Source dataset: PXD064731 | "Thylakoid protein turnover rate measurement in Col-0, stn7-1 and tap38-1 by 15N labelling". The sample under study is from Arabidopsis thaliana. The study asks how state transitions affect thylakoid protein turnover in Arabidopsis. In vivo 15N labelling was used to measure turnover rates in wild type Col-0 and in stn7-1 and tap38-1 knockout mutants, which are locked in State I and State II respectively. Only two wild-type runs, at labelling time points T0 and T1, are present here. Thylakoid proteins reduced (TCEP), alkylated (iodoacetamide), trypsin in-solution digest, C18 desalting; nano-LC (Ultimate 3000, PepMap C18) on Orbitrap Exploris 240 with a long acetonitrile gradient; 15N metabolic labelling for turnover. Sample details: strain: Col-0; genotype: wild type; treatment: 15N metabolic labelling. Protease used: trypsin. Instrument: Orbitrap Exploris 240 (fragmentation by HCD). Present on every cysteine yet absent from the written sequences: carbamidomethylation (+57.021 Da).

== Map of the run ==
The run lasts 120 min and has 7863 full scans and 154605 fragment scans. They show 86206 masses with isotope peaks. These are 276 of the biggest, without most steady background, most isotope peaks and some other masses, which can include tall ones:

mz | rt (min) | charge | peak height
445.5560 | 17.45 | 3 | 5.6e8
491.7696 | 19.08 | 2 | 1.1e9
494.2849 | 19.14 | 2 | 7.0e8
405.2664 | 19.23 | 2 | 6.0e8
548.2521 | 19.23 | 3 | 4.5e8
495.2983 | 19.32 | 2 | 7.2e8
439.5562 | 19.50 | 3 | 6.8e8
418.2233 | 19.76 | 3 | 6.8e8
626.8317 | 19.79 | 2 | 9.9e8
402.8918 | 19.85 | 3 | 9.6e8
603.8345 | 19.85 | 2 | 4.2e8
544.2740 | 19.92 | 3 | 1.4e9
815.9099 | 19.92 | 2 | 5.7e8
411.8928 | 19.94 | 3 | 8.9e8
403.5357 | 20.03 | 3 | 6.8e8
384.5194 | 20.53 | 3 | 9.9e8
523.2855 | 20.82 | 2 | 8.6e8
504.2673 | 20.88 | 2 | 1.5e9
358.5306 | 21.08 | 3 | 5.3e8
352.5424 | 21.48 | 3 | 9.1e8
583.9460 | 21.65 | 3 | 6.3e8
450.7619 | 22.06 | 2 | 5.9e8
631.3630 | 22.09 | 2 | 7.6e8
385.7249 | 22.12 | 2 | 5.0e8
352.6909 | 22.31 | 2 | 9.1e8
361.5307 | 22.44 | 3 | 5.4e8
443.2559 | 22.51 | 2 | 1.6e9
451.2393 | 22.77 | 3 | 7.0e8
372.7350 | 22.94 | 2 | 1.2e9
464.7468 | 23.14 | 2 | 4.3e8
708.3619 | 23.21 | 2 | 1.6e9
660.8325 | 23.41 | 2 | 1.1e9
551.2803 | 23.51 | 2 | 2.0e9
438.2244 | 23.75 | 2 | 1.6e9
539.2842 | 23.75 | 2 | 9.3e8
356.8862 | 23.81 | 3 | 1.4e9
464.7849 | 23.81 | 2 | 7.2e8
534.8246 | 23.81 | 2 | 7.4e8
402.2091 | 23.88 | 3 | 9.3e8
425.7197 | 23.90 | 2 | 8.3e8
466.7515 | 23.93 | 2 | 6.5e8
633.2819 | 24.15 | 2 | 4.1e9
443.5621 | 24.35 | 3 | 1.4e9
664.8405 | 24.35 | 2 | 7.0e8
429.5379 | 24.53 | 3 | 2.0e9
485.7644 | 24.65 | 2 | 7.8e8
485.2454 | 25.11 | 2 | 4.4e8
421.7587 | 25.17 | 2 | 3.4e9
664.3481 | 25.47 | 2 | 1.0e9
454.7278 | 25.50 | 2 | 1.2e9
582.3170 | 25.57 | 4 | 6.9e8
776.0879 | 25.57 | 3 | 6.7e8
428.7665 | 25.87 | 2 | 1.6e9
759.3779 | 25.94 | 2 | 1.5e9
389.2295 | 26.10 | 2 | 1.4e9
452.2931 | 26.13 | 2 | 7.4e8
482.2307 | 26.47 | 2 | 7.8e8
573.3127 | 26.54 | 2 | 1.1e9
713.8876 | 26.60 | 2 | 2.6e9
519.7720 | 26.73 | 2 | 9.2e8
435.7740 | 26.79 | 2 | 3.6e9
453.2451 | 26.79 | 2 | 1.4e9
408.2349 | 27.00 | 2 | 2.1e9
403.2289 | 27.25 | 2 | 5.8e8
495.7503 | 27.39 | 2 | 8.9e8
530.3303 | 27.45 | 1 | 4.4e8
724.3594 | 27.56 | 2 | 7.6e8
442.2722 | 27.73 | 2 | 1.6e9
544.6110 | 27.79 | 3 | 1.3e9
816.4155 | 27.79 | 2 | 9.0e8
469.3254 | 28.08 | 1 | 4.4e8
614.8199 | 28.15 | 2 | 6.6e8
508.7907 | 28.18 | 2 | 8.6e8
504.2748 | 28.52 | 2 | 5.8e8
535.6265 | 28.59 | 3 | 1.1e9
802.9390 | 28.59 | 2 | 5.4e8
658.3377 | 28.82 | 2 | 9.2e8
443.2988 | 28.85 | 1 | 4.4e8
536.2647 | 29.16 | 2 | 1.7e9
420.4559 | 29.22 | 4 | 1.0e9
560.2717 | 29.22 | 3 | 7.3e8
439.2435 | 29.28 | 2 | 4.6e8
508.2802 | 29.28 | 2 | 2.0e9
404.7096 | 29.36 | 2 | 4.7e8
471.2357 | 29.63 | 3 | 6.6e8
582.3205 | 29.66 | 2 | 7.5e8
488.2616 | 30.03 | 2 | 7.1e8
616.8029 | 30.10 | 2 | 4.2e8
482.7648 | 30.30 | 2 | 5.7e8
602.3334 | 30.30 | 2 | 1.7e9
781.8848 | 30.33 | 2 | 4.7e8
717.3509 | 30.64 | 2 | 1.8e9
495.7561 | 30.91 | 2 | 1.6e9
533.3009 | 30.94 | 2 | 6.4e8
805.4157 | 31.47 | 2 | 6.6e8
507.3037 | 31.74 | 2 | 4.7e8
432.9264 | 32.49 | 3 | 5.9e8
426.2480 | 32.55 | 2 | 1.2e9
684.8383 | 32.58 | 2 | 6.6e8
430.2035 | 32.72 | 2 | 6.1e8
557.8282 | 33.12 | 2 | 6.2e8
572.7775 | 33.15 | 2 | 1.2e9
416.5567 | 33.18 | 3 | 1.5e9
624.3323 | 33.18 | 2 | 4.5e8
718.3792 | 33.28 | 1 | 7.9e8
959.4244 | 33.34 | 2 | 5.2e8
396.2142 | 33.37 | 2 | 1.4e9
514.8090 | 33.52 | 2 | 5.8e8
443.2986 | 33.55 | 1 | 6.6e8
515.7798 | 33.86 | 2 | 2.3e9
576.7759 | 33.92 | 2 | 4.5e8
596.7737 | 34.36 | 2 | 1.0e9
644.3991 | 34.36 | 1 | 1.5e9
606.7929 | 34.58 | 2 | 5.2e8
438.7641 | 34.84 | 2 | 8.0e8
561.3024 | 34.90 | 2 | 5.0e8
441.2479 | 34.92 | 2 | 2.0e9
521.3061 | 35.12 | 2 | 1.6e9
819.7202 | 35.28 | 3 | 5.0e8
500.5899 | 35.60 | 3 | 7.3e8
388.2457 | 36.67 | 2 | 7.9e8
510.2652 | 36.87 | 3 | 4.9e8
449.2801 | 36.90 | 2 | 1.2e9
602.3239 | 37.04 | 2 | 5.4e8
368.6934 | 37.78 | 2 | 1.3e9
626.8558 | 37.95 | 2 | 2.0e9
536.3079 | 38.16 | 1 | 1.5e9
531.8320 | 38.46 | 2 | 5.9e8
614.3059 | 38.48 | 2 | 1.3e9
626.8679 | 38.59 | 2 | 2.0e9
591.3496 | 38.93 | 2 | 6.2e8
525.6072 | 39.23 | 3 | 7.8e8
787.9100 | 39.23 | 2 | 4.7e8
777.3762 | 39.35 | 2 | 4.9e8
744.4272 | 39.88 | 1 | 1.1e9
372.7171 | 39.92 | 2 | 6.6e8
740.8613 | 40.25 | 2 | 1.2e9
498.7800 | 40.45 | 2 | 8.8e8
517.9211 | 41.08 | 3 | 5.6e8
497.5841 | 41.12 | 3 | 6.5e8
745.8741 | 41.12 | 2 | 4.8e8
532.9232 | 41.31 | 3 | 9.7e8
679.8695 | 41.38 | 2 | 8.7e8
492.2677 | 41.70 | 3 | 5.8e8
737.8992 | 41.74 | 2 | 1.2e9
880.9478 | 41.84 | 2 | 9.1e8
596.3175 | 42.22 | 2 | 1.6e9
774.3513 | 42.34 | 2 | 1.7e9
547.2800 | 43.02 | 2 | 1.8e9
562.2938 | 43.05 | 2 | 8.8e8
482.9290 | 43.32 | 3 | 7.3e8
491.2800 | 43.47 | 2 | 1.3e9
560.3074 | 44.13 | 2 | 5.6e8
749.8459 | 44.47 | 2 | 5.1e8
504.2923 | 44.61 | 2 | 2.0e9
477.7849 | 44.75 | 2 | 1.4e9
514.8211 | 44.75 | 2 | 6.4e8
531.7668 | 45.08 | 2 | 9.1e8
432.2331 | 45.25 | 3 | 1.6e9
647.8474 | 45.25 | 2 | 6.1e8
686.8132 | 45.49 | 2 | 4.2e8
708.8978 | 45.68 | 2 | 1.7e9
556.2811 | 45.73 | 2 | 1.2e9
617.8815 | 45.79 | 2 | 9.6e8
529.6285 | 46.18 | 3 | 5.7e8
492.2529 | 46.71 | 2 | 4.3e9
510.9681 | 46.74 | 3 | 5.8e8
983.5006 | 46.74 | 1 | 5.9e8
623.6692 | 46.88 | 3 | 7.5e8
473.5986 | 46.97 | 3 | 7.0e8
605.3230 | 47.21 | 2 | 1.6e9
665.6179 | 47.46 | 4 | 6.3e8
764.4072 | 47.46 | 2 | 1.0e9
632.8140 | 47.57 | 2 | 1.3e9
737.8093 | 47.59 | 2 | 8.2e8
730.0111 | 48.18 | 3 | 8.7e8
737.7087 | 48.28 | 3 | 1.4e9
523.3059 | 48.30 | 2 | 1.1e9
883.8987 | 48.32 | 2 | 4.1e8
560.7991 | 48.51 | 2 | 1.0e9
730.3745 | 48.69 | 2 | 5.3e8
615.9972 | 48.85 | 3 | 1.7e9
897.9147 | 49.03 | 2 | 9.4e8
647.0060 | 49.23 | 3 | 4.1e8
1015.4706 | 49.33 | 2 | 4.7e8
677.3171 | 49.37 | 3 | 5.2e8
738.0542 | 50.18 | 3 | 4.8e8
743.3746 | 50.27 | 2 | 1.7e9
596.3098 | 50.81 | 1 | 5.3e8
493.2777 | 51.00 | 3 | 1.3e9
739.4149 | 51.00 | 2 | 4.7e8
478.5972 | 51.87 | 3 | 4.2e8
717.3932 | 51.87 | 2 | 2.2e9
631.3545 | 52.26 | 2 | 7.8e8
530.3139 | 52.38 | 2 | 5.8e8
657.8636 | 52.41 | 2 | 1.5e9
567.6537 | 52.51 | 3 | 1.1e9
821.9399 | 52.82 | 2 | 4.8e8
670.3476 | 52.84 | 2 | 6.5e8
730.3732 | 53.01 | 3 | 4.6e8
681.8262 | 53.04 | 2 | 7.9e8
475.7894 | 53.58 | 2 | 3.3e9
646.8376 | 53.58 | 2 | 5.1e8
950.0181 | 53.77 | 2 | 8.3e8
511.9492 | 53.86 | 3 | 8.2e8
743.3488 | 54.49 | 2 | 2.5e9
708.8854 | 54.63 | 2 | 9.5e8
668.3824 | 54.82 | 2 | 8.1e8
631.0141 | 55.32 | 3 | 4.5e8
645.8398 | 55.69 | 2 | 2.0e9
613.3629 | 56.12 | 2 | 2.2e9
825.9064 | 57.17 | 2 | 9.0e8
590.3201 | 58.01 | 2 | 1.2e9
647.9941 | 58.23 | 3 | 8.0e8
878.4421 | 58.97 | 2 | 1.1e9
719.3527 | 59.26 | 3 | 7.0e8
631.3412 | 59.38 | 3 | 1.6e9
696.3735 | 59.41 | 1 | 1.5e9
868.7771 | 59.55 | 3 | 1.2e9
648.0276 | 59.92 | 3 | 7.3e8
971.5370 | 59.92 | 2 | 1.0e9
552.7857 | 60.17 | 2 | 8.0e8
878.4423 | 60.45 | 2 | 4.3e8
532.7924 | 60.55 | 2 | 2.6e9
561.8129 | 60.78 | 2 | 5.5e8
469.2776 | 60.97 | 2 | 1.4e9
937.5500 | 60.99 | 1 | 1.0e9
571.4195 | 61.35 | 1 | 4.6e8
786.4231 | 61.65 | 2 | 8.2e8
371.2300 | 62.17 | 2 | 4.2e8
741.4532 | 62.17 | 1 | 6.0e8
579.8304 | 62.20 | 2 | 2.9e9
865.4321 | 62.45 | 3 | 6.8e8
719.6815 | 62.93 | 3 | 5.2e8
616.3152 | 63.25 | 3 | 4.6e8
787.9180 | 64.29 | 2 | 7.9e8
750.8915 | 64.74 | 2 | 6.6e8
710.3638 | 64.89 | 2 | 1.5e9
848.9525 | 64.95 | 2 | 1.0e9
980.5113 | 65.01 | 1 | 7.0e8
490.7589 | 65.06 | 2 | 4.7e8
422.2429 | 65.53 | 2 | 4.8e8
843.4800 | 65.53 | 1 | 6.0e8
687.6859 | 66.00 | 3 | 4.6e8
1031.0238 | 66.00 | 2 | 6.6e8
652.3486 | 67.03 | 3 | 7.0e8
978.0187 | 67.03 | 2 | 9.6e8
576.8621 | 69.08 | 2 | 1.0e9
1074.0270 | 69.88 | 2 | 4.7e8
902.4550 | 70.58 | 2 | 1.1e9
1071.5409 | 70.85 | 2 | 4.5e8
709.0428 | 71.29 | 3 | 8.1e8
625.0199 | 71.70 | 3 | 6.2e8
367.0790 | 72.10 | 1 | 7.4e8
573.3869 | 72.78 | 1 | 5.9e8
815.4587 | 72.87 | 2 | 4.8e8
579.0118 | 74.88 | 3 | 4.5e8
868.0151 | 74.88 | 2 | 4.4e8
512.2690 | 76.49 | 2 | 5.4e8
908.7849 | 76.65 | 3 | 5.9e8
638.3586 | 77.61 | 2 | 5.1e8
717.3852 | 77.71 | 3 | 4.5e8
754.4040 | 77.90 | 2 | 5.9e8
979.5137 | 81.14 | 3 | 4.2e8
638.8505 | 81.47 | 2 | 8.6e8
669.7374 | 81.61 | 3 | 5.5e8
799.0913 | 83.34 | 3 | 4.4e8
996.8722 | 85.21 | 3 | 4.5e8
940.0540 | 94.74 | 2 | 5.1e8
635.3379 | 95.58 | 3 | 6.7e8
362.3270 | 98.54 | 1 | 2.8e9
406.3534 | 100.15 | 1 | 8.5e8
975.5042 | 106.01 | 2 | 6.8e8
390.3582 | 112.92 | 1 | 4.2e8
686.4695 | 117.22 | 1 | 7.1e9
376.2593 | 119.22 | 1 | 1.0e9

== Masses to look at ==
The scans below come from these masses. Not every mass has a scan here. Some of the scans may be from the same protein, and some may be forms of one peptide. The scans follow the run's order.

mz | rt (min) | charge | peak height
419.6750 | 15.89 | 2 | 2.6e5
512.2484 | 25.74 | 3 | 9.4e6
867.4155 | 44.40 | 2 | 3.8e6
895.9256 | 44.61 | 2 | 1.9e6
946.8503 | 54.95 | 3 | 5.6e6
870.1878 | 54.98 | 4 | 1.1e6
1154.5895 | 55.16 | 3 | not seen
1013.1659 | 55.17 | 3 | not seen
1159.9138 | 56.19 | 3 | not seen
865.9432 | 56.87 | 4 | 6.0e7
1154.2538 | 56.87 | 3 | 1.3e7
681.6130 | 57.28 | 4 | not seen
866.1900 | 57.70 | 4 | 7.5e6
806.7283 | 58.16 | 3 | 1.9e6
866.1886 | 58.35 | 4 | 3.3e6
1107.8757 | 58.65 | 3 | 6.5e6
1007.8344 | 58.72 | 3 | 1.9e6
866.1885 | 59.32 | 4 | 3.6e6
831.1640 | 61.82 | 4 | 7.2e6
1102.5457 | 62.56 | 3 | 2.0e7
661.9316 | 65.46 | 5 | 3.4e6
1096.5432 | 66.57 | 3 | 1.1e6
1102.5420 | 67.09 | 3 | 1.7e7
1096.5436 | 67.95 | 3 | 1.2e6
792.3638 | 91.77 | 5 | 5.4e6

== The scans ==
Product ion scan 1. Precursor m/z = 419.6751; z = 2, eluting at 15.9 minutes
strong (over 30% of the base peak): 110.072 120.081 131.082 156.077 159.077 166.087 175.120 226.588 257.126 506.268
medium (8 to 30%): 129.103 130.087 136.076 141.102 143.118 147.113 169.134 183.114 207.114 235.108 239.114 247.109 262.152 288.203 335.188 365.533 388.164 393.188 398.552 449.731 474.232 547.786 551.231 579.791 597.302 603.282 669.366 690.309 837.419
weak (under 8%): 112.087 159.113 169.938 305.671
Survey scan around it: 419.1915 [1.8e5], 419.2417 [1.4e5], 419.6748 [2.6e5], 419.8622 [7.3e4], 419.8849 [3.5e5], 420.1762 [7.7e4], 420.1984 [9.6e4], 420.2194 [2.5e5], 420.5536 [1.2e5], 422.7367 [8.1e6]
Peptide: SAEYMTH (confidence 98%)
Fragment annotation: {"y(1)": 156.077, "y(2)": 257.126, "y(3)": 388.164, "y(4)": 551.231, "b(2)": 159.077, "y(2)-H2O": 239.114, "a(2)": 131.082, "immonium H": 110.072, "immonium Y": 136.076}

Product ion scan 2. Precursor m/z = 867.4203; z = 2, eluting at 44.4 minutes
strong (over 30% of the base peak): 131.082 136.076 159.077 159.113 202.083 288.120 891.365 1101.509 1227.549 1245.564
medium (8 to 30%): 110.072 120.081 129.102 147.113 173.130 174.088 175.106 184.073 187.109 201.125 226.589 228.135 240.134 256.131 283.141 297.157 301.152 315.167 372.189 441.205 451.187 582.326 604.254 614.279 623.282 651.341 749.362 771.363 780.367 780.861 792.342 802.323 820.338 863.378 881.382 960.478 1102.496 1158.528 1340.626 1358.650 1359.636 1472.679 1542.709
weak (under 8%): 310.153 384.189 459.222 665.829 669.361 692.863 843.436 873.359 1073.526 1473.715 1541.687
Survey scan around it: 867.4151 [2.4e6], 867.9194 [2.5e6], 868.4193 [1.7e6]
Peptide: SAEYMTHAPLGSLNSVG (confidence 99%)
Fragment annotation: {"y(2)": 175.106, "b(2)": 159.077, "b(3)": 288.120, "b(4)": 451.187, "b(7)": 820.338, "b(8)": 891.365, "b(10)": 1101.509, "b(11)": 1158.528, "b(12)": 1245.564, "b(12)(2+)": 623.282, "b(13)": 1358.650, "b(14)": 1472.679, "b(15)(2+)": 780.367, "b(7)-H2O": 802.323, "b(8)-H2O": 873.359, "b(12)-H2O": 1227.549, "b(12)-H2O(2+)": 614.279, "b(13)-H2O": 1340.626, "b(15)-H2O": 1541.687, "b(15)-NH3": 1542.709, "b(15)-H2O(2+)": 771.363, "a(2)": 131.082, "a(7)": 792.342, "a(8)": 863.378, "int(SV-CO)": 159.113, "int(SL-CO)": 173.130, "int(NS-CO)": 174.088, "int(NS-H2O)": 184.073, "int(SV)": 187.109, "int(SL)": 201.125, "int(NS)": 202.083, "int(LN)": 228.135, "int(NSV-H2O)": 283.141, "int(SLN-H2O)": 297.157, "int(NSV)": 301.152, "int(THA)": 310.153, "int(SLN)": 315.167, "int(GSLN)": 372.189, "int(PLGSLN)": 582.326, "immonium H": 110.072, "immonium Y": 136.076}

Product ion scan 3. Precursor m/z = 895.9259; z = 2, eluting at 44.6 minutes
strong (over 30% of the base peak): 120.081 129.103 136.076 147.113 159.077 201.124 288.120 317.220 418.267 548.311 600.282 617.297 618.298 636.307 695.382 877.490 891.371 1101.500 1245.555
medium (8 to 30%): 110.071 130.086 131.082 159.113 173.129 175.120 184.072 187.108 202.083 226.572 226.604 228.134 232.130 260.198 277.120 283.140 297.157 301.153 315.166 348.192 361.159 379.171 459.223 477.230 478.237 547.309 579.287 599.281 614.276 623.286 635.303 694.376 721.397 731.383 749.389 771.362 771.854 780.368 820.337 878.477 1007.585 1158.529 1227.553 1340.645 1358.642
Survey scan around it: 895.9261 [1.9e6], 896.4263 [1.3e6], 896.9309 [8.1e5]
Against scan 2, the neutral mass is about 57.01 Da heavier. The peaks in common include scan 2's b(7), b(8), b(10), b(11), b(12), b(12)(2+), b(13) and b(15)(2+).
Peptide: SAEYMTHAPLGSLNSVGG (confidence 99%)
Fragment annotation: {"y(3)": 232.130, "y(14)": 1340.645, "b(2)": 159.077, "b(3)": 288.120, "b(7)": 820.337, "b(8)": 891.371, "b(10)": 1101.500, "b(11)": 1158.529, "b(12)": 1245.555, "b(12)(2+)": 623.286, "b(13)": 1358.642, "b(15)(2+)": 780.368, "y(4)-H2O": 301.153, "b(12)-H2O": 1227.553, "b(12)-H2O(2+)": 614.276, "b(15)-H2O(2+)": 771.362, "b(15)-NH3(2+)": 771.854, "a(2)": 131.082, "int(SLN-H2O)": 297.157, "int(SLN)": 315.166, "immonium H": 110.071, "immonium Y": 136.076}

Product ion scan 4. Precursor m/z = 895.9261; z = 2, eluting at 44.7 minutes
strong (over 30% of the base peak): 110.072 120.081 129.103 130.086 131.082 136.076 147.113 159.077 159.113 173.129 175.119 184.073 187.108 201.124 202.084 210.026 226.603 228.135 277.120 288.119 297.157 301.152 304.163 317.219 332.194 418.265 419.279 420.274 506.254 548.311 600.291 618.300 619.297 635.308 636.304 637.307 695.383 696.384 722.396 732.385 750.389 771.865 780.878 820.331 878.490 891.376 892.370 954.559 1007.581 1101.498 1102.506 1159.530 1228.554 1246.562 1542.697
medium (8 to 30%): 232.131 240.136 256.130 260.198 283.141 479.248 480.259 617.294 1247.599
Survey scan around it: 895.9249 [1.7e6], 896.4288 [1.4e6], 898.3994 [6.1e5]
The same precursor as scan 3 and at about the same time. Recurring here: that scan's b(2), b(3), b(7), b(8), b(10) and y(3).
Peptide: SAEYMTHAPLGSLNSVGG (confidence 80%)
Fragment annotation: {"y(3)": 232.131, "b(2)": 159.077, "b(3)": 288.119, "b(7)": 820.331, "b(8)": 891.376, "b(10)": 1101.498, "y(4)-H2O": 301.152, "b(15)-NH3": 1542.697, "a(2)": 131.082, "immonium H": 110.072, "immonium Y": 136.076}

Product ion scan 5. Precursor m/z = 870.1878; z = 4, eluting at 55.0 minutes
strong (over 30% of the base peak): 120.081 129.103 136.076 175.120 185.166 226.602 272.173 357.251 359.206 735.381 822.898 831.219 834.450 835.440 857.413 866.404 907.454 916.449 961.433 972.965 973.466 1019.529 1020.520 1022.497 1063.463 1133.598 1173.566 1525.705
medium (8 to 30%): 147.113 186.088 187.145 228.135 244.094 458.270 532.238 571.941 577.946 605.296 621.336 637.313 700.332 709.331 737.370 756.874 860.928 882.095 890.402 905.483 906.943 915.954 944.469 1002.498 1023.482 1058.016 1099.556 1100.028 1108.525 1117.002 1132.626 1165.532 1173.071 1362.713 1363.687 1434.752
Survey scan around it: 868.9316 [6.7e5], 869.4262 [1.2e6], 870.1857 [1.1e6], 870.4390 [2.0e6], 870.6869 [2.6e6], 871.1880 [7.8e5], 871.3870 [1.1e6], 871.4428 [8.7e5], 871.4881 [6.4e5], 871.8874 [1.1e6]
Peptide: RSAEYM(ox)THAPLGSLNSVGGVATEIN(deam)AVNYVSPR (confidence 50%); RSAEYM(ox)THAPLGSLNSVGGVATEINAVNYVSPR isolated at M+1 (confidence 40%)
Fragment annotation under the best match: {"y(1)": 175.120, "y(2)": 272.173, "y(3)": 359.206, "y(4)": 458.270, "y(5)": 621.336, "y(6)": 735.381, "y(7)": 834.450, "y(8)": 905.483, "y(9)": 1020.520, "y(10)": 1133.598, "y(12)": 1363.687, "y(27)(2+)": 1362.713, "b(9)": 1063.463, "b(9)(2+)": 532.238, "b(11)(2+)": 637.313, "b(13)(2+)": 709.331, "b(15)(2+)": 822.898, "b(16)(2+)": 866.404, "b(16)(3+)": 577.946, "b(17)(2+)": 915.954, "b(18)(2+)": 944.469, "b(19)(2+)": 972.965, "b(20)(2+)": 1022.497, "b(21)(2+)": 1058.016, "b(23)(2+)": 1173.071, "b(26)(3+)": 882.095, "y(9)-H2O": 1002.498, "b(13)-H2O(2+)": 700.332, "b(14)-H2O(2+)": 756.874, "b(16)-H2O(2+)": 857.413, "b(17)-H2O(2+)": 906.943, "b(22)-H2O(2+)": 1099.556, "b(22)-NH3(2+)": 1100.028, "int(LN)": 228.135, "immonium Y": 136.076, "b(17)(2+) 13C": 916.449, "b(19)(2+) 13C": 973.466, "b(23)(2+) 13C": 1173.566}

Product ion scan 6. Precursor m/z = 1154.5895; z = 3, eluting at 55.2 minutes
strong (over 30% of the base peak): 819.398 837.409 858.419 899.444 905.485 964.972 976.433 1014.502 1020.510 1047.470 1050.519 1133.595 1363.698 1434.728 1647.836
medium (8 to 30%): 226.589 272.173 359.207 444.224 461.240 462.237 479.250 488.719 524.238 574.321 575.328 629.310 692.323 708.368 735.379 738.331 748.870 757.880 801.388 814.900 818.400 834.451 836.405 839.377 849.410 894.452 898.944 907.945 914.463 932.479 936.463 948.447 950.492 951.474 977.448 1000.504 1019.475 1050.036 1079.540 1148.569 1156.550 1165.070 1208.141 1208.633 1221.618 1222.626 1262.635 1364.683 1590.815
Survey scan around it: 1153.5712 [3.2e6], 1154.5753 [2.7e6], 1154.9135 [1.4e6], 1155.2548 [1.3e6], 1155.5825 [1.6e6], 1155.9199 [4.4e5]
Peptide: RSAEYMTHAPLGSLNSVGGVATEIN(deam)AVNYVSPR (confidence 99%)
Fragment annotation: {"y(2)": 272.173, "y(3)": 359.207, "y(6)": 735.379, "y(7)": 834.451, "y(8)": 905.485, "y(9)": 1020.510, "y(10)": 1133.595, "y(11)": 1262.635, "y(12)": 1363.698, "y(13)": 1434.728, "y(15)": 1590.815, "y(16)": 1647.836, "y(24)(2+)": 1208.141, "b(4)": 444.224, "b(6)": 738.331, "b(7)": 839.377, "b(8)": 976.433, "b(8)(2+)": 488.719, "b(9)": 1047.470, "b(9)(2+)": 524.238, "b(11)(2+)": 629.310, "b(14)(2+)": 757.880, "b(15)(2+)": 814.900, "b(16)(2+)": 858.419, "b(17)(2+)": 907.945, "b(18)(2+)": 936.463, "b(19)(2+)": 964.972, "b(20)(2+)": 1014.502, "b(21)(2+)": 1050.036, "b(23)(2+)": 1165.070, "b(24)(2+)": 1221.618, "b(13)-H2O(2+)": 692.323, "b(14)-H2O(2+)": 748.870, "b(16)-H2O(2+)": 849.410, "b(17)-H2O(2+)": 898.944, "b(17)-NH3(2+)": 899.444, "b(23)-NH3(2+)": 1156.550, "a(9)": 1019.475, "p-H2O(3+)": 1148.569, "y(24)(2+) 13C": 1208.633}

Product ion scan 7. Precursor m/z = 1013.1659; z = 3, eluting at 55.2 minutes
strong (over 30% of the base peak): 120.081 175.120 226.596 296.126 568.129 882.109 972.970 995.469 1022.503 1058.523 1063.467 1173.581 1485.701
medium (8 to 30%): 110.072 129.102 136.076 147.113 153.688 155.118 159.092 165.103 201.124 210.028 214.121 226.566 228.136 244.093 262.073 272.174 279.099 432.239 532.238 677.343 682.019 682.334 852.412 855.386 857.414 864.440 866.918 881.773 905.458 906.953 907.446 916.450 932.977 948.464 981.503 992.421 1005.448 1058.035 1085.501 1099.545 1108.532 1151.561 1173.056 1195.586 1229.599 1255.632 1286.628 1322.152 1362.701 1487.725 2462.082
Peptide: RSAEYM(ox)THAPLGSLNSVGGVATEINAVNY (confidence 90%)
Fragment annotation: {"y(2)": 296.126, "b(8)": 992.421, "b(9)": 1063.467, "b(9)(2+)": 532.238, "b(19)(2+)": 972.970, "b(20)(2+)": 1022.503, "b(21)(2+)": 1058.035, "b(22)(2+)": 1108.532, "b(23)(2+)": 1173.056, "b(24)(2+)": 1229.599, "b(25)(2+)": 1286.628, "b(26)(2+)": 1322.152, "y(2)-NH3": 279.099, "b(16)-H2O(2+)": 857.414, "b(17)-H2O(2+)": 906.953, "b(17)-NH3(2+)": 907.446, "b(22)-H2O(2+)": 1099.545, "b(27)-H2O(2+)": 1362.701, "int(VGG)": 214.121, "int(GVA)": 228.136, "immonium H": 110.072, "immonium Y": 136.076}

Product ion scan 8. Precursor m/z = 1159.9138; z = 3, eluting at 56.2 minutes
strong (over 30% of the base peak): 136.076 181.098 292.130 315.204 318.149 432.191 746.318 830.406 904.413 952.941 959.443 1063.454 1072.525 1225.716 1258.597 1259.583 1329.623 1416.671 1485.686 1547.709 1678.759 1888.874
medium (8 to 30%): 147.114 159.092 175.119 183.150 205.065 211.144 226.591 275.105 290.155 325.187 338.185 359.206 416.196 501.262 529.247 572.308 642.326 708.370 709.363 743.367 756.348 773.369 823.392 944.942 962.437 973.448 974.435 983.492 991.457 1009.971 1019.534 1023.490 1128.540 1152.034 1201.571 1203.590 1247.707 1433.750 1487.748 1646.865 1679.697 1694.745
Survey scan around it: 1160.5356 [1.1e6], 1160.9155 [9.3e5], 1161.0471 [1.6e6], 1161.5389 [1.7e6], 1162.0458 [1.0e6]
Peptide: RSAEYM(ox)THAPLGSLN(deam)SVGGVATEINAVNYVSPR (confidence 80%)
Fragment annotation: {"y(1)": 175.119, "y(3)": 359.206, "y(9)": 1019.534, "y(13)": 1433.750, "y(16)": 1646.865, "b(9)": 1063.454, "b(15)(2+)": 823.392, "b(18)": 1888.874, "b(18)(2+)": 944.942, "b(19)(2+)": 973.448, "y(9)-H2O(2+)": 501.262, "y(13)-H2O(2+)": 708.370, "immonium Y": 136.076}

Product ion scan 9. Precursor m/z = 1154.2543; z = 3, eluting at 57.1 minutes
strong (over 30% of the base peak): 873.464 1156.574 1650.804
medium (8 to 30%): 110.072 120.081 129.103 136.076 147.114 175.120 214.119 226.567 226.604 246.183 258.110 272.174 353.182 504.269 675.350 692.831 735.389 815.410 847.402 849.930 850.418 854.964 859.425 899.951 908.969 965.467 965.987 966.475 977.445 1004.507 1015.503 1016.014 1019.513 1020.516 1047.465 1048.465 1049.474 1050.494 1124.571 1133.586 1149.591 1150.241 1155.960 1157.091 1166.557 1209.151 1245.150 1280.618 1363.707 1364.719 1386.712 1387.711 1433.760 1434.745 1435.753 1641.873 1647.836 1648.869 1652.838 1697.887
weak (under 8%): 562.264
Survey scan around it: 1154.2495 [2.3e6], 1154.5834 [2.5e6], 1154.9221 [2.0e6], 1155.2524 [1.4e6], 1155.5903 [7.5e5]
Against scan 6, the neutral mass is about 1.01 Da lighter. Shared peaks include scan 6's b(9), y(2) and y(6). Shifted by that mass: that scan's y(9) to 1019.513.
Peptide: RSAEYMTHAPLGSLNSVGGVATEINAVNYVSPR (confidence 90%)
Fragment annotation: {"y(1)": 175.120, "y(2)": 272.174, "y(6)": 735.389, "y(9)": 1019.513, "y(13)": 1433.760, "y(17)(2+)": 873.464, "y(32)(2+)": 1652.838, "b(9)": 1047.465, "b(27)(2+)": 1363.707, "y(16)-NH3(2+)": 815.410, "b(13)-NH3(2+)": 692.831, "b(23)-NH3(2+)": 1156.574, "int(VGG)": 214.119, "immonium H": 110.072, "immonium Y": 136.076, "b(9) 13C": 1048.465, "b(9) 13C2": 1049.474}

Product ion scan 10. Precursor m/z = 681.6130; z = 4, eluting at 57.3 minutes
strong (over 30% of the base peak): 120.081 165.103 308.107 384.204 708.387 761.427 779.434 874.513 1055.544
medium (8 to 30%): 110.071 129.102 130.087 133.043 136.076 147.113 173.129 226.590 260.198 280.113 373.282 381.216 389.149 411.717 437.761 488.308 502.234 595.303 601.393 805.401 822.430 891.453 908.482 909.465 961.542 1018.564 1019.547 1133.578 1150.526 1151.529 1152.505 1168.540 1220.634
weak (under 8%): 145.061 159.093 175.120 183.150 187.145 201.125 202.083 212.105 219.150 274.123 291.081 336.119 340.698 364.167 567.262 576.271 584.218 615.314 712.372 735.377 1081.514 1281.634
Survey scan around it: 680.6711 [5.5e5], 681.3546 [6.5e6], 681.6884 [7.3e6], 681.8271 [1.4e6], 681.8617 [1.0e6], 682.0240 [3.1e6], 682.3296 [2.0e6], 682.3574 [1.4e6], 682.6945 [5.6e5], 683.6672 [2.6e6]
Peptide: CAPTKASLEFSVRTGTGGEATLEVLK isolated at M+1 (confidence 35%)
Fragment annotation: {"y(1)": 147.113, "y(2)": 260.198, "y(4)": 488.308, "y(5)": 601.393, "y(1)-H2O": 129.102, "y(1)-NH3": 130.087, "a(1)": 133.043, "immonium F": 120.081}

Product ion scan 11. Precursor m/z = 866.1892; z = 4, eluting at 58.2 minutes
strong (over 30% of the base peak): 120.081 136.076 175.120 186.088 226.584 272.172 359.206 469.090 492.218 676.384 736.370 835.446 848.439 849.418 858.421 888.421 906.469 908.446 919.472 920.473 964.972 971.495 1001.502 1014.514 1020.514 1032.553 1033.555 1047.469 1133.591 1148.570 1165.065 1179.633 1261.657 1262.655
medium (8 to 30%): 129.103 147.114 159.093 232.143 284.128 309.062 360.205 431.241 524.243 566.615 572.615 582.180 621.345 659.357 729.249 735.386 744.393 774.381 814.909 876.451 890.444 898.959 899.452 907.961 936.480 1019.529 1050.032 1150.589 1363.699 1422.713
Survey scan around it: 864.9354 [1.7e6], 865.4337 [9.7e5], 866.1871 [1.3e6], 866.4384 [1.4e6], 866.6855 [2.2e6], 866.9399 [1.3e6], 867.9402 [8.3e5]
The same neutral mass as scan 6, at another charge, but 3 min later. A modification may sit on another residue here, which would move the fragments between the two sites. Shared peaks include that scan's b(21)(2+), b(23)(2+), y(2), y(3), y(9), y(10), y(11) and y(12).
Peptide: RSAEYMTHAPLGSLNSVGGVATEINAVN(deam)YVSPR (confidence 95%)
Fragment annotation: {"y(1)": 175.120, "y(2)": 272.172, "y(3)": 359.206, "y(5)": 621.345, "y(6)": 736.370, "y(7)": 835.446, "y(8)": 906.469, "y(9)": 1020.514, "y(10)": 1133.591, "y(11)": 1262.655, "y(12)": 1363.699, "b(9)": 1047.469, "b(9)(2+)": 524.243, "b(15)(2+)": 814.909, "b(16)(2+)": 858.421, "b(16)(3+)": 572.615, "b(17)(2+)": 907.961, "b(18)(2+)": 936.480, "b(19)(2+)": 964.972, "b(20)(2+)": 1014.514, "b(21)(2+)": 1050.032, "b(23)(2+)": 1165.065, "b(26)(3+)": 876.451, "y(23)-H2O(2+)": 1150.589, "b(16)-H2O(2+)": 849.418, "b(17)-H2O(2+)": 898.959, "b(17)-NH3(2+)": 899.452, "int(NA)": 186.088, "immonium Y": 136.076}

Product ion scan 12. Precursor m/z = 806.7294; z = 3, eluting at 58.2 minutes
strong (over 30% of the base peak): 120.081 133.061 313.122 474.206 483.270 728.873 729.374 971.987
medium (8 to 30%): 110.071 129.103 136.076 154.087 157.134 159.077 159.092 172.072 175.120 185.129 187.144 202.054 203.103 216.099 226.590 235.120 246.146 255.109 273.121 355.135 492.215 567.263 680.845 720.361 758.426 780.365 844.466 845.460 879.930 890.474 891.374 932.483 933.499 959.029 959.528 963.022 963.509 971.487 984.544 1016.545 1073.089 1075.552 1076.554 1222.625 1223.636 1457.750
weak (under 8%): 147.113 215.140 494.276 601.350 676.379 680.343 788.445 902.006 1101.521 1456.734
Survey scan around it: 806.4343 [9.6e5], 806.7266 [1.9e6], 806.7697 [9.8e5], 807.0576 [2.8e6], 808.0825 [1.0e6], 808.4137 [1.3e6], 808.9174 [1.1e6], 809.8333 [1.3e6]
Against scan 3, the neutral mass is about 627.33 Da heavier. Shared peaks include that scan's b(2), b(8), b(10) and b(15)(2+).
Peptide: SAEYMTHAPLGSLNSVGGVATEIN (confidence 70%)
Fragment annotation: {"y(1)": 133.061, "y(2)": 246.146, "b(2)": 159.077, "b(8)": 891.374, "b(10)": 1101.521, "b(15)(2+)": 780.365, "b(20)(2+)": 971.987, "immonium H": 110.071, "immonium Y": 136.076}

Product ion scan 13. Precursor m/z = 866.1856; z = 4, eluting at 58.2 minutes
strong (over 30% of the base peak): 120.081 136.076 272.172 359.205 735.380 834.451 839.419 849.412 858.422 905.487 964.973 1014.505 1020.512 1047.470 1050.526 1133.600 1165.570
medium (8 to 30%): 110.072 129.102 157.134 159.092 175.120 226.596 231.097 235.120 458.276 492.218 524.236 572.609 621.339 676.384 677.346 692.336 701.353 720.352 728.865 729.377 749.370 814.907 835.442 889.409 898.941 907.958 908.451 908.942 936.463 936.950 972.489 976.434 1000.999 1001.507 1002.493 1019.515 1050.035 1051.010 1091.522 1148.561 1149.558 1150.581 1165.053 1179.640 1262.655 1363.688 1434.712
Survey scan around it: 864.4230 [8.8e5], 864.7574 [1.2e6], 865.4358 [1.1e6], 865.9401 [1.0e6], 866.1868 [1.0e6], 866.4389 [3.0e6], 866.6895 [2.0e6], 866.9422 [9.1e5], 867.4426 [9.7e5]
Same precursor as scan 11 and at about the same time. A modification may sit on another residue here, which would move the fragments between the two sites. The peaks in common include scan 11's y(1), y(2), y(3), y(5), y(9), y(10), y(11) and y(12).
Peptide: RSAEYMTHAPLGSLNSVGGVATEIN(deam)AVNYVSPR (confidence 98%)
Fragment annotation: {"y(1)": 175.120, "y(2)": 272.172, "y(3)": 359.205, "y(4)": 458.276, "y(5)": 621.339, "y(6)": 735.380, "y(7)": 834.451, "y(8)": 905.487, "y(9)": 1020.512, "y(10)": 1133.600, "y(11)": 1262.655, "y(12)": 1363.688, "y(13)": 1434.712, "b(8)": 976.434, "b(9)": 1047.470, "b(9)(2+)": 524.236, "b(15)(2+)": 814.907, "b(16)(2+)": 858.422, "b(16)(3+)": 572.609, "b(17)(2+)": 907.958, "b(18)(2+)": 936.463, "b(19)(2+)": 964.973, "b(20)(2+)": 1014.505, "b(21)(2+)": 1050.035, "b(23)(2+)": 1165.053, "y(9)-H2O": 1002.493, "y(23)-H2O(2+)": 1150.581, "b(13)-H2O(2+)": 692.336, "b(14)-NH3(2+)": 749.370, "b(16)-H2O(2+)": 849.412, "b(17)-H2O(2+)": 898.941, "int(TE)": 231.097, "immonium H": 110.072, "immonium Y": 136.076}

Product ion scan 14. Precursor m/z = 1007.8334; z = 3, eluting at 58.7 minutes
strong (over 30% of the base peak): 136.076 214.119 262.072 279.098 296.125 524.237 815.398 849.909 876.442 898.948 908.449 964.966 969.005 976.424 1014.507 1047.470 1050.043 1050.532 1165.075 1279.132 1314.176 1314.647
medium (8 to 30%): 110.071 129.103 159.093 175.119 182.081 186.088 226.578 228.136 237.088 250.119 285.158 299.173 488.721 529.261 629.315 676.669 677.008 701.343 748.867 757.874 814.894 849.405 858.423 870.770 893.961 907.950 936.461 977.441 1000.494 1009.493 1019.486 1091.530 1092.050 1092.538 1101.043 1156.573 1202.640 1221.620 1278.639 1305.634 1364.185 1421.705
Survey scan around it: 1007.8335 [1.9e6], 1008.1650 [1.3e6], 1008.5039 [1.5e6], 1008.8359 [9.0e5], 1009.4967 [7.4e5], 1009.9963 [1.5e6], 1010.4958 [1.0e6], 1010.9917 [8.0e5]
Against scan 7, the neutral mass is about 16.00 Da lighter. The peaks in common include scan 7's y(2). Moved by the same mass, divided by the ion's charge: scan 7's b(8) to 976.424, b(9) to 1047.470, b(9)(2+) to 524.237, b(19)(2+) to 964.966, b(20)(2+) to 1014.507.
Peptide: RSAEYMTHAPLGSLNSVGGVATEINAVNY (confidence 99%)
Fragment annotation: {"y(1)": 182.081, "y(2)": 296.125, "y(22)(2+)": 1092.050, "b(8)": 976.424, "b(8)(2+)": 488.721, "b(9)": 1047.470, "b(9)(2+)": 524.237, "b(11)(2+)": 629.315, "b(12)": 1314.647, "b(13)(2+)": 701.343, "b(14)(2+)": 757.874, "b(15)(2+)": 814.894, "b(16)(2+)": 858.423, "b(17)(2+)": 907.950, "b(18)(2+)": 936.461, "b(19)(2+)": 964.966, "b(20)(2+)": 1014.507, "b(23)(2+)": 1165.075, "b(24)(2+)": 1221.620, "b(25)(2+)": 1278.639, "y(2)-NH3": 279.098, "y(9)-NH3": 977.441, "b(14)-H2O(2+)": 748.867, "b(16)-H2O(2+)": 849.405, "b(16)-NH3(2+)": 849.909, "b(17)-H2O(2+)": 898.948, "b(22)-H2O(2+)": 1091.530, "b(23)-NH3(2+)": 1156.573, "b(26)-NH3(2+)": 1305.634, "int(NA)": 186.088, "int(VN)": 214.119, "int(LN)": 228.136, "int(NAV)": 285.158, "int(INA)": 299.173, "immonium H": 110.071, "immonium Y": 136.076, "b(17)(2+) 13C": 908.449, "b(25)(2+) 13C": 1279.132}

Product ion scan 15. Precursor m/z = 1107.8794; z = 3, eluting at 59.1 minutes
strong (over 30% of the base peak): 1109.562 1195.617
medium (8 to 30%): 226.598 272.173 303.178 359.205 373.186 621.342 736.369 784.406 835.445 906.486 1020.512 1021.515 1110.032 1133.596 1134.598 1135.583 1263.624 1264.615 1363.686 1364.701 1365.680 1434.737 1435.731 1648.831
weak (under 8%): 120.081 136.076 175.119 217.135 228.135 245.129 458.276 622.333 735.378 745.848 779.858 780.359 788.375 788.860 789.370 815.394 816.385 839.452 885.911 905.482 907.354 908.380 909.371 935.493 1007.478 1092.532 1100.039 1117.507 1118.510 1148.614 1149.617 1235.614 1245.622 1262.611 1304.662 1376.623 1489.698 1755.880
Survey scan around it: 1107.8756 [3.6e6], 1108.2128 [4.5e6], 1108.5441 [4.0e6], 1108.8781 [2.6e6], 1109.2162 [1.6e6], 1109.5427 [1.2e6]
Relative to scan 13, the neutral mass is about 140.10 Da lighter. Recurring here: scan 13's y(2), y(3), y(4), y(5), y(9), y(10), y(12) and y(13). Moved by the same mass, divided by the ion's charge: that scan's b(9) to 907.354 (b(8) here), b(16)(2+) to 788.375 (b(15)(2+) here).
Peptide: SAEYM(ox)THAPLGSLNSVGGVATEINAVN(deam)YVSPR (confidence 85%)
Fragment annotation: {"y(1)": 175.119, "y(2)": 272.173, "y(3)": 359.205, "y(4)": 458.276, "y(5)": 621.342, "y(6)": 736.369, "y(7)": 835.445, "y(8)": 906.486, "y(9)": 1020.512, "y(10)": 1133.596, "y(12)": 1363.686, "y(13)": 1434.737, "b(8)": 907.354, "b(10)": 1117.507, "b(15)(2+)": 788.375, "y(11)-NH3": 1245.622, "b(15)-NH3(2+)": 779.858, "b(18)-H2O(2+)": 885.911, "b(25)-NH3(2+)": 1235.614, "int(GVA)": 228.135, "immonium Y": 136.076, "b(15)-NH3(2+) 13C": 780.359, "y(9) 13C": 1021.515, "b(10) 13C": 1118.510, "y(13) 13C": 1435.731}

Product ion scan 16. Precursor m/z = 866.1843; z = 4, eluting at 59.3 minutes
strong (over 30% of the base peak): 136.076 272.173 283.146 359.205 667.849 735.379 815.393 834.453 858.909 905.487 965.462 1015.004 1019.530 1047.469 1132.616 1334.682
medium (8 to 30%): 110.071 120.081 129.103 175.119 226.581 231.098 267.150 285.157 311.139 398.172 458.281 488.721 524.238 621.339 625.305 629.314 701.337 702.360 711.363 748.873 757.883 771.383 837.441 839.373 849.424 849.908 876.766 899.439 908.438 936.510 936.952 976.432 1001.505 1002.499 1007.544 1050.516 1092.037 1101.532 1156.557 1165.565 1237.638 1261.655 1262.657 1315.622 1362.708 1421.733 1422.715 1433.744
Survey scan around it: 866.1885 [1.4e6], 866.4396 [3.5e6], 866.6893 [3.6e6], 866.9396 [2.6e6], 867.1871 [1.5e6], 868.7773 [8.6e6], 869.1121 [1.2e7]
Same precursor as scan 13. A modification may sit on another residue here, which would move the fragments between the two sites. Recurring here: that scan's y(1), y(2), y(3), y(4), y(5), y(6), y(7) and y(8).
Peptide: RSAEYMTHAPLGSLN(deam)SVGGVATEINAVNYVSPR (confidence 98%)
Fragment annotation: {"y(1)": 175.119, "y(2)": 272.173, "y(3)": 359.205, "y(4)": 458.281, "y(5)": 621.339, "y(6)": 735.379, "y(7)": 834.453, "y(8)": 905.487, "y(9)": 1019.530, "y(10)": 1132.616, "y(11)": 1261.655, "y(12)": 1362.708, "y(13)": 1433.744, "b(7)": 839.373, "b(8)": 976.432, "b(8)(2+)": 488.721, "b(9)": 1047.469, "b(9)(2+)": 524.238, "b(11)(2+)": 629.314, "b(13)(2+)": 701.337, "b(14)(2+)": 757.883, "b(15)(2+)": 815.393, "b(16)(2+)": 858.909, "b(17)(2+)": 908.438, "b(18)(2+)": 936.952, "b(19)(2+)": 965.462, "b(20)(2+)": 1015.004, "b(21)(2+)": 1050.516, "b(23)(2+)": 1165.565, "b(26)(3+)": 876.766, "y(9)-NH3": 1002.499, "b(14)-H2O(2+)": 748.873, "b(16)-H2O(2+)": 849.908, "b(17)-H2O(2+)": 899.439, "b(22)-H2O(2+)": 1092.037, "b(23)-H2O(2+)": 1156.557, "int(TE)": 231.098, "int(NAV)": 285.157, "immonium H": 110.071, "immonium Y": 136.076, "y(11) 13C": 1262.657}

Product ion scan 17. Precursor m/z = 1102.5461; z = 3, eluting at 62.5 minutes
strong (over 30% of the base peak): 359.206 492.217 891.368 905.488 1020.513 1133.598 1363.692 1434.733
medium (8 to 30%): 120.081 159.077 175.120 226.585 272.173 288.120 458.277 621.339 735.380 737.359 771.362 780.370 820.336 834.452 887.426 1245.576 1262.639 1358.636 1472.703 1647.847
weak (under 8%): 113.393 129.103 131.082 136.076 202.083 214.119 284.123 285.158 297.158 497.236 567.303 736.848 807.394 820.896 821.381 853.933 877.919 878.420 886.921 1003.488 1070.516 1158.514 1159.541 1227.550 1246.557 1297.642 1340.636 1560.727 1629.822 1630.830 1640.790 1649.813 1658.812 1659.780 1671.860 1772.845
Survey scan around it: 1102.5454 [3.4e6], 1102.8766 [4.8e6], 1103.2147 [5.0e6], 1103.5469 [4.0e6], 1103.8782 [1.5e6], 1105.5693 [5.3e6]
Against scan 15, the neutral mass is about 16.00 Da lighter. The peaks in common include scan 15's y(2), y(3), y(4), y(5), y(9), y(10), y(12) and y(13). Shifted by that mass, divided by the ion's charge: scan 15's b(8) to 891.368, b(15)(2+) to 780.370.
Peptide: SAEYMTHAPLGSLNSVGGVATEIN(deam)AVNYVSPR (confidence 99%)
Fragment annotation: {"y(1)": 175.120, "y(2)": 272.173, "y(3)": 359.206, "y(4)": 458.277, "y(5)": 621.339, "y(6)": 735.380, "y(7)": 834.452, "y(8)": 905.488, "y(9)": 1020.513, "y(10)": 1133.598, "y(10)(2+)": 567.303, "y(11)": 1262.639, "y(12)": 1363.692, "y(13)": 1434.733, "y(16)": 1647.847, "b(2)": 159.077, "b(3)": 288.120, "b(7)": 820.336, "b(8)": 891.368, "b(11)": 1158.514, "b(12)": 1245.576, "b(13)": 1358.636, "b(14)": 1472.703, "b(14)(2+)": 736.848, "b(15)(2+)": 780.370, "b(16)": 1658.812, "b(18)": 1772.845, "b(18)(2+)": 886.921, "y(9)-NH3": 1003.488, "y(16)-H2O": 1629.822, "y(16)-NH3": 1630.830, "b(12)-H2O": 1227.550, "b(13)-H2O": 1340.636, "b(15)-H2O(2+)": 771.362, "b(16)-H2O": 1640.790, "b(16)-H2O(2+)": 820.896, "b(16)-NH3(2+)": 821.381, "b(18)-H2O(2+)": 877.919, "b(18)-NH3(2+)": 878.420, "a(2)": 131.082, "int(NS)": 202.083, "int(VN)": 214.119, "int(AVN)": 285.158, "immonium Y": 136.076, "b(18)(2+) 13C": 887.426}

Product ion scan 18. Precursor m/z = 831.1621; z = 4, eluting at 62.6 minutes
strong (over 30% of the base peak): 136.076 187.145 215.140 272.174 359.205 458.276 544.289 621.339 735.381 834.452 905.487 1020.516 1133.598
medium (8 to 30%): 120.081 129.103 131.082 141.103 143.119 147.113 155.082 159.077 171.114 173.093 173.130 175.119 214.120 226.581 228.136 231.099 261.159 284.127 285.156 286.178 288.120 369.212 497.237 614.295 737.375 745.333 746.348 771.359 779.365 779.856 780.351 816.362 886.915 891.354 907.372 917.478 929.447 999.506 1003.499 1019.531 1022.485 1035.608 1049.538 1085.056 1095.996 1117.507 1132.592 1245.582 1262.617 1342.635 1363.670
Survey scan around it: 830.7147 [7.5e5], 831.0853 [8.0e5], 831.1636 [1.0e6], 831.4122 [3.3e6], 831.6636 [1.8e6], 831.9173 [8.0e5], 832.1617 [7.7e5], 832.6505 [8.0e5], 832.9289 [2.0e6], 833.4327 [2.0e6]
Same neutral mass as scan 15, at another charge, but 4 min later. A modification may sit on another residue here, which would move the fragments between the two sites. Shared peaks include that scan's b(10), y(1), y(2), y(3), y(4), y(5), y(9) and y(10).
Peptide: SAEYM(ox)THAPLGSLNSVGGVATEIN(deam)AVNYVSPR (confidence 95%)
Fragment annotation: {"y(1)": 175.119, "y(2)": 272.174, "y(3)": 359.205, "y(4)": 458.276, "y(5)": 621.339, "y(6)": 735.381, "y(7)": 834.452, "y(8)": 905.487, "y(9)": 1020.516, "y(10)": 1133.598, "y(18)(2+)": 917.478, "b(2)": 159.077, "b(3)": 288.120, "b(8)": 907.372, "b(10)": 1117.507, "y(9)-NH3": 1003.499, "b(15)-H2O(2+)": 779.365, "b(15)-NH3(2+)": 779.856, "b(27)-NH3(2+)": 1342.635, "a(2)": 131.082, "int(LG-CO)": 143.119, "int(AT-H2O)": 155.082, "int(LG)": 171.114, "int(AT)": 173.093, "int(VN)": 214.120, "int(LN)": 228.136, "int(TE)": 231.099, "int(AVN)": 285.156, "immonium Y": 136.076, "b(15)-NH3(2+) 13C": 780.351}

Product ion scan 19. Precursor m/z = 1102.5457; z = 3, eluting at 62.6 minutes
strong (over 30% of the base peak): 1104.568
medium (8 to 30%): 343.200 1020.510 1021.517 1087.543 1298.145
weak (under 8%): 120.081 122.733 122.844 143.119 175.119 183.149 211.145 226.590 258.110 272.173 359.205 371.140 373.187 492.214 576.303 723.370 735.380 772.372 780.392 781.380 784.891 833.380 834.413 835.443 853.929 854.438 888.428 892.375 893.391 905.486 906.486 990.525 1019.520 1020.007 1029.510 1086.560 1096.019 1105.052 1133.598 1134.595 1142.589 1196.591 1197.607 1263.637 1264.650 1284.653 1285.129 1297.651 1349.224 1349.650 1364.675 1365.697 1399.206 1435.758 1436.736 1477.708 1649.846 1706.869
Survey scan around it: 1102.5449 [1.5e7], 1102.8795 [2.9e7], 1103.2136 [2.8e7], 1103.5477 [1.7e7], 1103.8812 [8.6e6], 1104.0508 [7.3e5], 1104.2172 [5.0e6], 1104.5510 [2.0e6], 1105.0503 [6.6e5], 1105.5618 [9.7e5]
The same precursor as scan 17 and at about the same time. Recurring here: scan 17's y(1), y(2), y(3), y(6), y(8), y(9) and y(10).
Peptide: SAEYMTHAPLGSLNSVGGVATEIN(deam)AVNYVSPR (confidence 55%)
Fragment annotation: {"y(1)": 175.119, "y(2)": 272.173, "y(3)": 359.205, "y(6)": 735.380, "y(8)": 905.486, "y(9)": 1020.510, "y(10)": 1133.598}

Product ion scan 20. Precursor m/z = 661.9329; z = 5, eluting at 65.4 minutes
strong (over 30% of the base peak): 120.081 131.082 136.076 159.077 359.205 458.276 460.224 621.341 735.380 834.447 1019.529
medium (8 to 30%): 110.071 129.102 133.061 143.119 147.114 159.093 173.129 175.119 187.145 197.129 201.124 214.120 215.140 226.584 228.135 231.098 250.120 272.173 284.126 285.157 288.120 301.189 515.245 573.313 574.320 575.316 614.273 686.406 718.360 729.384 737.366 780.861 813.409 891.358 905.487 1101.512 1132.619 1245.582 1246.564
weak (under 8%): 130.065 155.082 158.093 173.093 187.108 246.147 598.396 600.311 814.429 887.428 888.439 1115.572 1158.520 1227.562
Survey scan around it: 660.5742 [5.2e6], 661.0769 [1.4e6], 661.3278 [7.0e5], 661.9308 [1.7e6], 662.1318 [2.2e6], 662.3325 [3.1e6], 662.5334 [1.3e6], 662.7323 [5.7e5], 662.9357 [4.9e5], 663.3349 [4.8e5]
The same neutral mass as scan 17, at another charge, but 3 min later. A modification may sit on another residue here, which would move the fragments between the two sites. The peaks in common include that scan's y(1), y(2), y(3), y(4), y(5), y(6), y(7) and y(8).
Peptide: SAEYMTHAPLGSLN(deam)SVGGVATEINAVNYVSPR (confidence 60%); SAEYMTHAPLGSLNSVGGVATEINAVNYVSPR isolated at M+1 (confidence 30%)
Fragment annotation under the best match: {"y(1)": 175.119, "y(2)": 272.173, "y(3)": 359.205, "y(4)": 458.276, "y(5)": 621.341, "y(6)": 735.380, "y(7)": 834.447, "y(8)": 905.487, "y(9)": 1019.529, "y(10)": 1132.619, "b(2)": 159.077, "b(3)": 288.120, "b(8)": 891.358, "b(10)": 1101.512, "b(11)": 1158.520, "b(15)(2+)": 780.861, "y(1)-NH3": 158.093, "y(6)-NH3": 718.360, "y(10)-NH3": 1115.572, "b(12)-H2O": 1227.562, "b(12)-H2O(2+)": 614.273, "a(2)": 131.082, "int(AT-H2O)": 155.082, "int(AT)": 173.093, "int(SL-CO)": 173.129, "int(SV)": 187.108, "int(SL)": 201.124, "int(VN)": 214.120, "int(IN)": 228.135, "int(TE)": 231.098, "int(NAV)": 285.157, "immonium H": 110.071, "immonium Y": 136.076}

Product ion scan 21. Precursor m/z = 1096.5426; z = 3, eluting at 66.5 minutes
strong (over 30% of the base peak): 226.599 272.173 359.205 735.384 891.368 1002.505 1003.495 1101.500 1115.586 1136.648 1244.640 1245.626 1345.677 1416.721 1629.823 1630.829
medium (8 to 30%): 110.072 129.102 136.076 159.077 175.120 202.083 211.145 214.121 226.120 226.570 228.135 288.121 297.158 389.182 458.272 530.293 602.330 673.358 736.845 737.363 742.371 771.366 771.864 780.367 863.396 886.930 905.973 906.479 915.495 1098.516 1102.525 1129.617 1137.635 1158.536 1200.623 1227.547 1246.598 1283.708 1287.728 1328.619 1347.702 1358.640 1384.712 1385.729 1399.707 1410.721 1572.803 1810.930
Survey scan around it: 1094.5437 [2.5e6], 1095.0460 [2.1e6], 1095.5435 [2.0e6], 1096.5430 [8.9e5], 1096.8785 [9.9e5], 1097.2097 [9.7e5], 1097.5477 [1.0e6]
Compared with scan 17, the neutral mass is about 18.01 Da lighter. The peaks in common include scan 17's b(14)(2+), b(15)(2+), b(18)(2+), y(1), y(2), y(3), y(4) and y(6). Moved by the same mass: that scan's y(9) to 1002.505, y(10) to 1115.586, y(11) to 1244.640, y(12) to 1345.677, y(13) to 1416.721.
Peptide: SAEYMTHAPLGSLNSVGGVATEIN(-nh3)AVNYVSPR (confidence 70%)
Fragment annotation: {"y(1)": 175.120, "y(2)": 272.173, "y(3)": 359.205, "y(4)": 458.272, "y(6)": 735.384, "y(9)": 1002.505, "y(10)": 1115.586, "y(11)": 1244.640, "y(12)": 1345.677, "y(13)": 1416.721, "y(15)": 1572.803, "y(16)": 1629.823, "b(2)": 159.077, "b(3)": 288.121, "b(8)": 891.368, "b(10)": 1101.500, "b(11)": 1158.536, "b(13)": 1358.640, "b(14)(2+)": 736.845, "b(15)(2+)": 780.367, "b(18)(2+)": 886.930, "y(13)-NH3": 1399.707, "y(28)-NH3(2+)": 1410.721, "b(12)-H2O": 1227.547, "b(15)-H2O(2+)": 771.366, "int(NS)": 202.083, "int(PL)": 211.145, "int(VN)": 214.121, "int(LN)": 228.135, "immonium H": 110.072, "immonium Y": 136.076, "b(15)-H2O(2+) 13C": 771.864, "y(16) 13C": 1630.829}

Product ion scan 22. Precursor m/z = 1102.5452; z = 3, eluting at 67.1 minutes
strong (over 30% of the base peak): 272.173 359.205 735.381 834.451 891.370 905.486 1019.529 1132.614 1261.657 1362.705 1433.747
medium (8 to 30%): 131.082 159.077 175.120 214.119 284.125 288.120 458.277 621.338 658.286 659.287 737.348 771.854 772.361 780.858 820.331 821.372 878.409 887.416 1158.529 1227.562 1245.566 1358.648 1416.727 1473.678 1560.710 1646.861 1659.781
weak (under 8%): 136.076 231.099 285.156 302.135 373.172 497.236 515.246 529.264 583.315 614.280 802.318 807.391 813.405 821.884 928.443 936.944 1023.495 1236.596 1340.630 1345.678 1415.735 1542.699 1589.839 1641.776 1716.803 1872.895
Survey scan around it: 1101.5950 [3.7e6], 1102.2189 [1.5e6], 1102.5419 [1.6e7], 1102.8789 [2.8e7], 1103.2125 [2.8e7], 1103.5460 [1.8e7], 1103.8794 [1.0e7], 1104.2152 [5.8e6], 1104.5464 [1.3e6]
The same precursor as scan 17, but 5 min later. A modification may sit on another residue here, which would move the fragments between the two sites. Recurring here: scan 17's y(1), y(2), y(3), y(4), y(5), y(6), y(7) and y(8).
Peptide: SAEYMTHAPLGSLN(deam)SVGGVATEINAVNYVSPR (confidence 99%)
Fragment annotation: {"y(1)": 175.120, "y(2)": 272.173, "y(3)": 359.205, "y(4)": 458.277, "y(5)": 621.338, "y(6)": 735.381, "y(7)": 834.451, "y(8)": 905.486, "y(9)": 1019.529, "y(10)": 1132.614, "y(11)": 1261.657, "y(12)": 1362.705, "y(13)": 1433.747, "y(15)": 1589.839, "y(16)": 1646.861, "b(2)": 159.077, "b(3)": 288.120, "b(7)": 820.331, "b(8)": 891.370, "b(11)": 1158.529, "b(12)": 1245.566, "b(13)": 1358.648, "b(14)": 1473.678, "b(14)(2+)": 737.348, "b(15)": 1560.710, "b(15)(2+)": 780.858, "b(16)": 1659.781, "b(17)": 1716.803, "b(18)(2+)": 887.416, "b(19)": 1872.895, "b(19)(2+)": 936.944, "b(25)(2+)": 1236.596, "y(12)-NH3": 1345.678, "y(13)-H2O": 1415.735, "y(13)-NH3": 1416.727, "b(7)-H2O": 802.318, "b(12)-H2O": 1227.562, "b(12)-H2O(2+)": 614.280, "b(13)-H2O": 1340.630, "b(15)-H2O": 1542.699, "b(15)-H2O(2+)": 771.854, "b(16)-H2O": 1641.776, "b(16)-NH3(2+)": 821.884, "b(18)-H2O(2+)": 878.409, "b(19)-NH3(2+)": 928.443, "a(2)": 131.082, "int(VN)": 214.119, "int(TE)": 231.099, "int(N(deam)SV-H2O)": 284.125, "int(NAV)": 285.156, "int(N(deam)SV)": 302.135, "int(GSLN(deam))": 373.172, "int(PLGSLN(deam))": 583.315, "immonium Y": 136.076, "b(15)-H2O(2+) 13C": 772.361}

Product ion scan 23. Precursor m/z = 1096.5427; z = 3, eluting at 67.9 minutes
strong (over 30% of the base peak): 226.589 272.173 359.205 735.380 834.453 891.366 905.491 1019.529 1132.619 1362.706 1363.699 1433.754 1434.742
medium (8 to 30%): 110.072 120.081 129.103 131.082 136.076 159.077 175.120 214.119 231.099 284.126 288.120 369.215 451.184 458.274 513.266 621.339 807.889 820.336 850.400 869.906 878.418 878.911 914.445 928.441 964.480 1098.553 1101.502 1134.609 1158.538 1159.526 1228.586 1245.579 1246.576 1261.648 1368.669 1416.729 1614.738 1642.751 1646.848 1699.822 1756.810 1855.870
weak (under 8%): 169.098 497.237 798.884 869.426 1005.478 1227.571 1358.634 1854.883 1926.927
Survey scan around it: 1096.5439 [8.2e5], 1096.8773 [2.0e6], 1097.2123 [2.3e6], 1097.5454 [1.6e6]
Against scan 22, the neutral mass is about 18.01 Da lighter. Shared peaks include that scan's y(7), y(8), y(9), y(10), y(11), y(12), y(13) and y(16). Shifted by that mass, divided by the ion's charge: that scan's b(18)(2+) to 878.418, b(19) to 1854.883, b(25)(2+) to 1227.571.
Peptide: SAEYMTHAPLGSLN(-nh3)SVGGVATEINAVNYVSPR (confidence 70%)
Fragment annotation: {"y(1)": 175.120, "y(2)": 272.173, "y(3)": 359.205, "y(4)": 458.274, "y(5)": 621.339, "y(6)": 735.380, "y(7)": 834.453, "y(8)": 905.491, "y(9)": 1019.529, "y(10)": 1132.619, "y(11)": 1261.648, "y(12)": 1362.706, "y(13)": 1433.754, "y(16)": 1646.848, "b(2)": 159.077, "b(3)": 288.120, "b(4)": 451.184, "b(7)": 820.336, "b(8)": 891.366, "b(10)": 1101.502, "b(11)": 1158.538, "b(12)": 1245.579, "b(13)": 1358.634, "b(18)(2+)": 878.418, "b(19)": 1854.883, "b(25)(2+)": 1227.571, "y(13)-NH3": 1416.729, "b(18)-NH3(2+)": 869.906, "b(21)-NH3(2+)": 1005.478, "a(2)": 131.082, "int(AP)": 169.098, "int(VN)": 214.119, "int(TE)": 231.099, "int(N(-nh3)SV)": 284.126, "immonium H": 110.072, "immonium Y": 136.076, "b(12) 13C": 1246.576, "y(12) 13C": 1363.699}

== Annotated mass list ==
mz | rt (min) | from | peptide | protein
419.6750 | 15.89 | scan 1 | SAEYMTH | psbC
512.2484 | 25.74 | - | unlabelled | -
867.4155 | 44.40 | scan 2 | SAEYMTHAPLGSLNSVG | psbC
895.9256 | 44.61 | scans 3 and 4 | SAEYMTHAPLGSLNSVGG | psbC
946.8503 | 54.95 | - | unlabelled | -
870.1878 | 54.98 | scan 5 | RSAEYM(ox)THAPLGSLNSVGGVATEIN(deam)AVNYVSPR (uncertain) | psbC
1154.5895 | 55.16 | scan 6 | RSAEYMTHAPLGSLNSVGGVATEIN(deam)AVNYVSPR | psbC
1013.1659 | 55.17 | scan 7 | RSAEYM(ox)THAPLGSLNSVGGVATEINAVNY | psbC
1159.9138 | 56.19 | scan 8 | RSAEYM(ox)THAPLGSLN(deam)SVGGVATEINAVNYVSPR (uncertain) | psbC, if the peptide is right
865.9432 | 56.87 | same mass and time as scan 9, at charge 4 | RSAEYMTHAPLGSLNSVGGVATEINAVNYVSPR | psbC
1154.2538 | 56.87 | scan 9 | RSAEYMTHAPLGSLNSVGGVATEINAVNYVSPR | psbC
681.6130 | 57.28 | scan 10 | CAPTKASLEFSVRTGTGGEATLEVLK isolated at M+1 (only a guess) | -
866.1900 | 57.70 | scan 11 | RSAEYMTHAPLGSLNSVGGVATEINAVN(deam)YVSPR | psbC
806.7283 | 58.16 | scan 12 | SAEYMTHAPLGSLNSVGGVATEIN (uncertain) | psbC, if the peptide is right
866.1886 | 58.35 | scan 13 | RSAEYMTHAPLGSLNSVGGVATEIN(deam)AVNYVSPR | psbC
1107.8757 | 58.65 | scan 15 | SAEYM(ox)THAPLGSLNSVGGVATEINAVN(deam)YVSPR | psbC
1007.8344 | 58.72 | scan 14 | RSAEYMTHAPLGSLNSVGGVATEINAVNY | psbC
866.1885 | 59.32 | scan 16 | RSAEYMTHAPLGSLN(deam)SVGGVATEINAVNYVSPR | psbC
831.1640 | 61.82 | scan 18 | SAEYM(ox)THAPLGSLNSVGGVATEIN(deam)AVNYVSPR | psbC
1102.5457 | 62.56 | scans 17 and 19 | SAEYMTHAPLGSLNSVGGVATEIN(deam)AVNYVSPR | psbC
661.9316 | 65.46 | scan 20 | SAEYMTHAPLGSLN(deam)SVGGVATEINAVNYVSPR (uncertain) | psbC
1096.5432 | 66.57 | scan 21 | SAEYMTHAPLGSLNSVGGVATEIN(-nh3)AVNYVSPR (uncertain) | psbC, if the peptide is right
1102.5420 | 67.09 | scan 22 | SAEYMTHAPLGSLN(deam)SVGGVATEINAVNYVSPR | psbC
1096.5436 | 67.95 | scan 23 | SAEYMTHAPLGSLN(-nh3)SVGGVATEINAVNYVSPR (uncertain) | psbC, if the peptide is right
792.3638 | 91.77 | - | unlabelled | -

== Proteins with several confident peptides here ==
- Scans 1, 2, 3, 5, 6, 7, 9, 11, 13, 14, 15, 16, 17, 18, 20 and 22: 6 peptides of Photosystem II CP43 reaction center protein (psbC, P56778). These scans cover residues 391-423 of its 473 residues. Scans 4, 8, 12, 19, 21 and 23 may belong here too.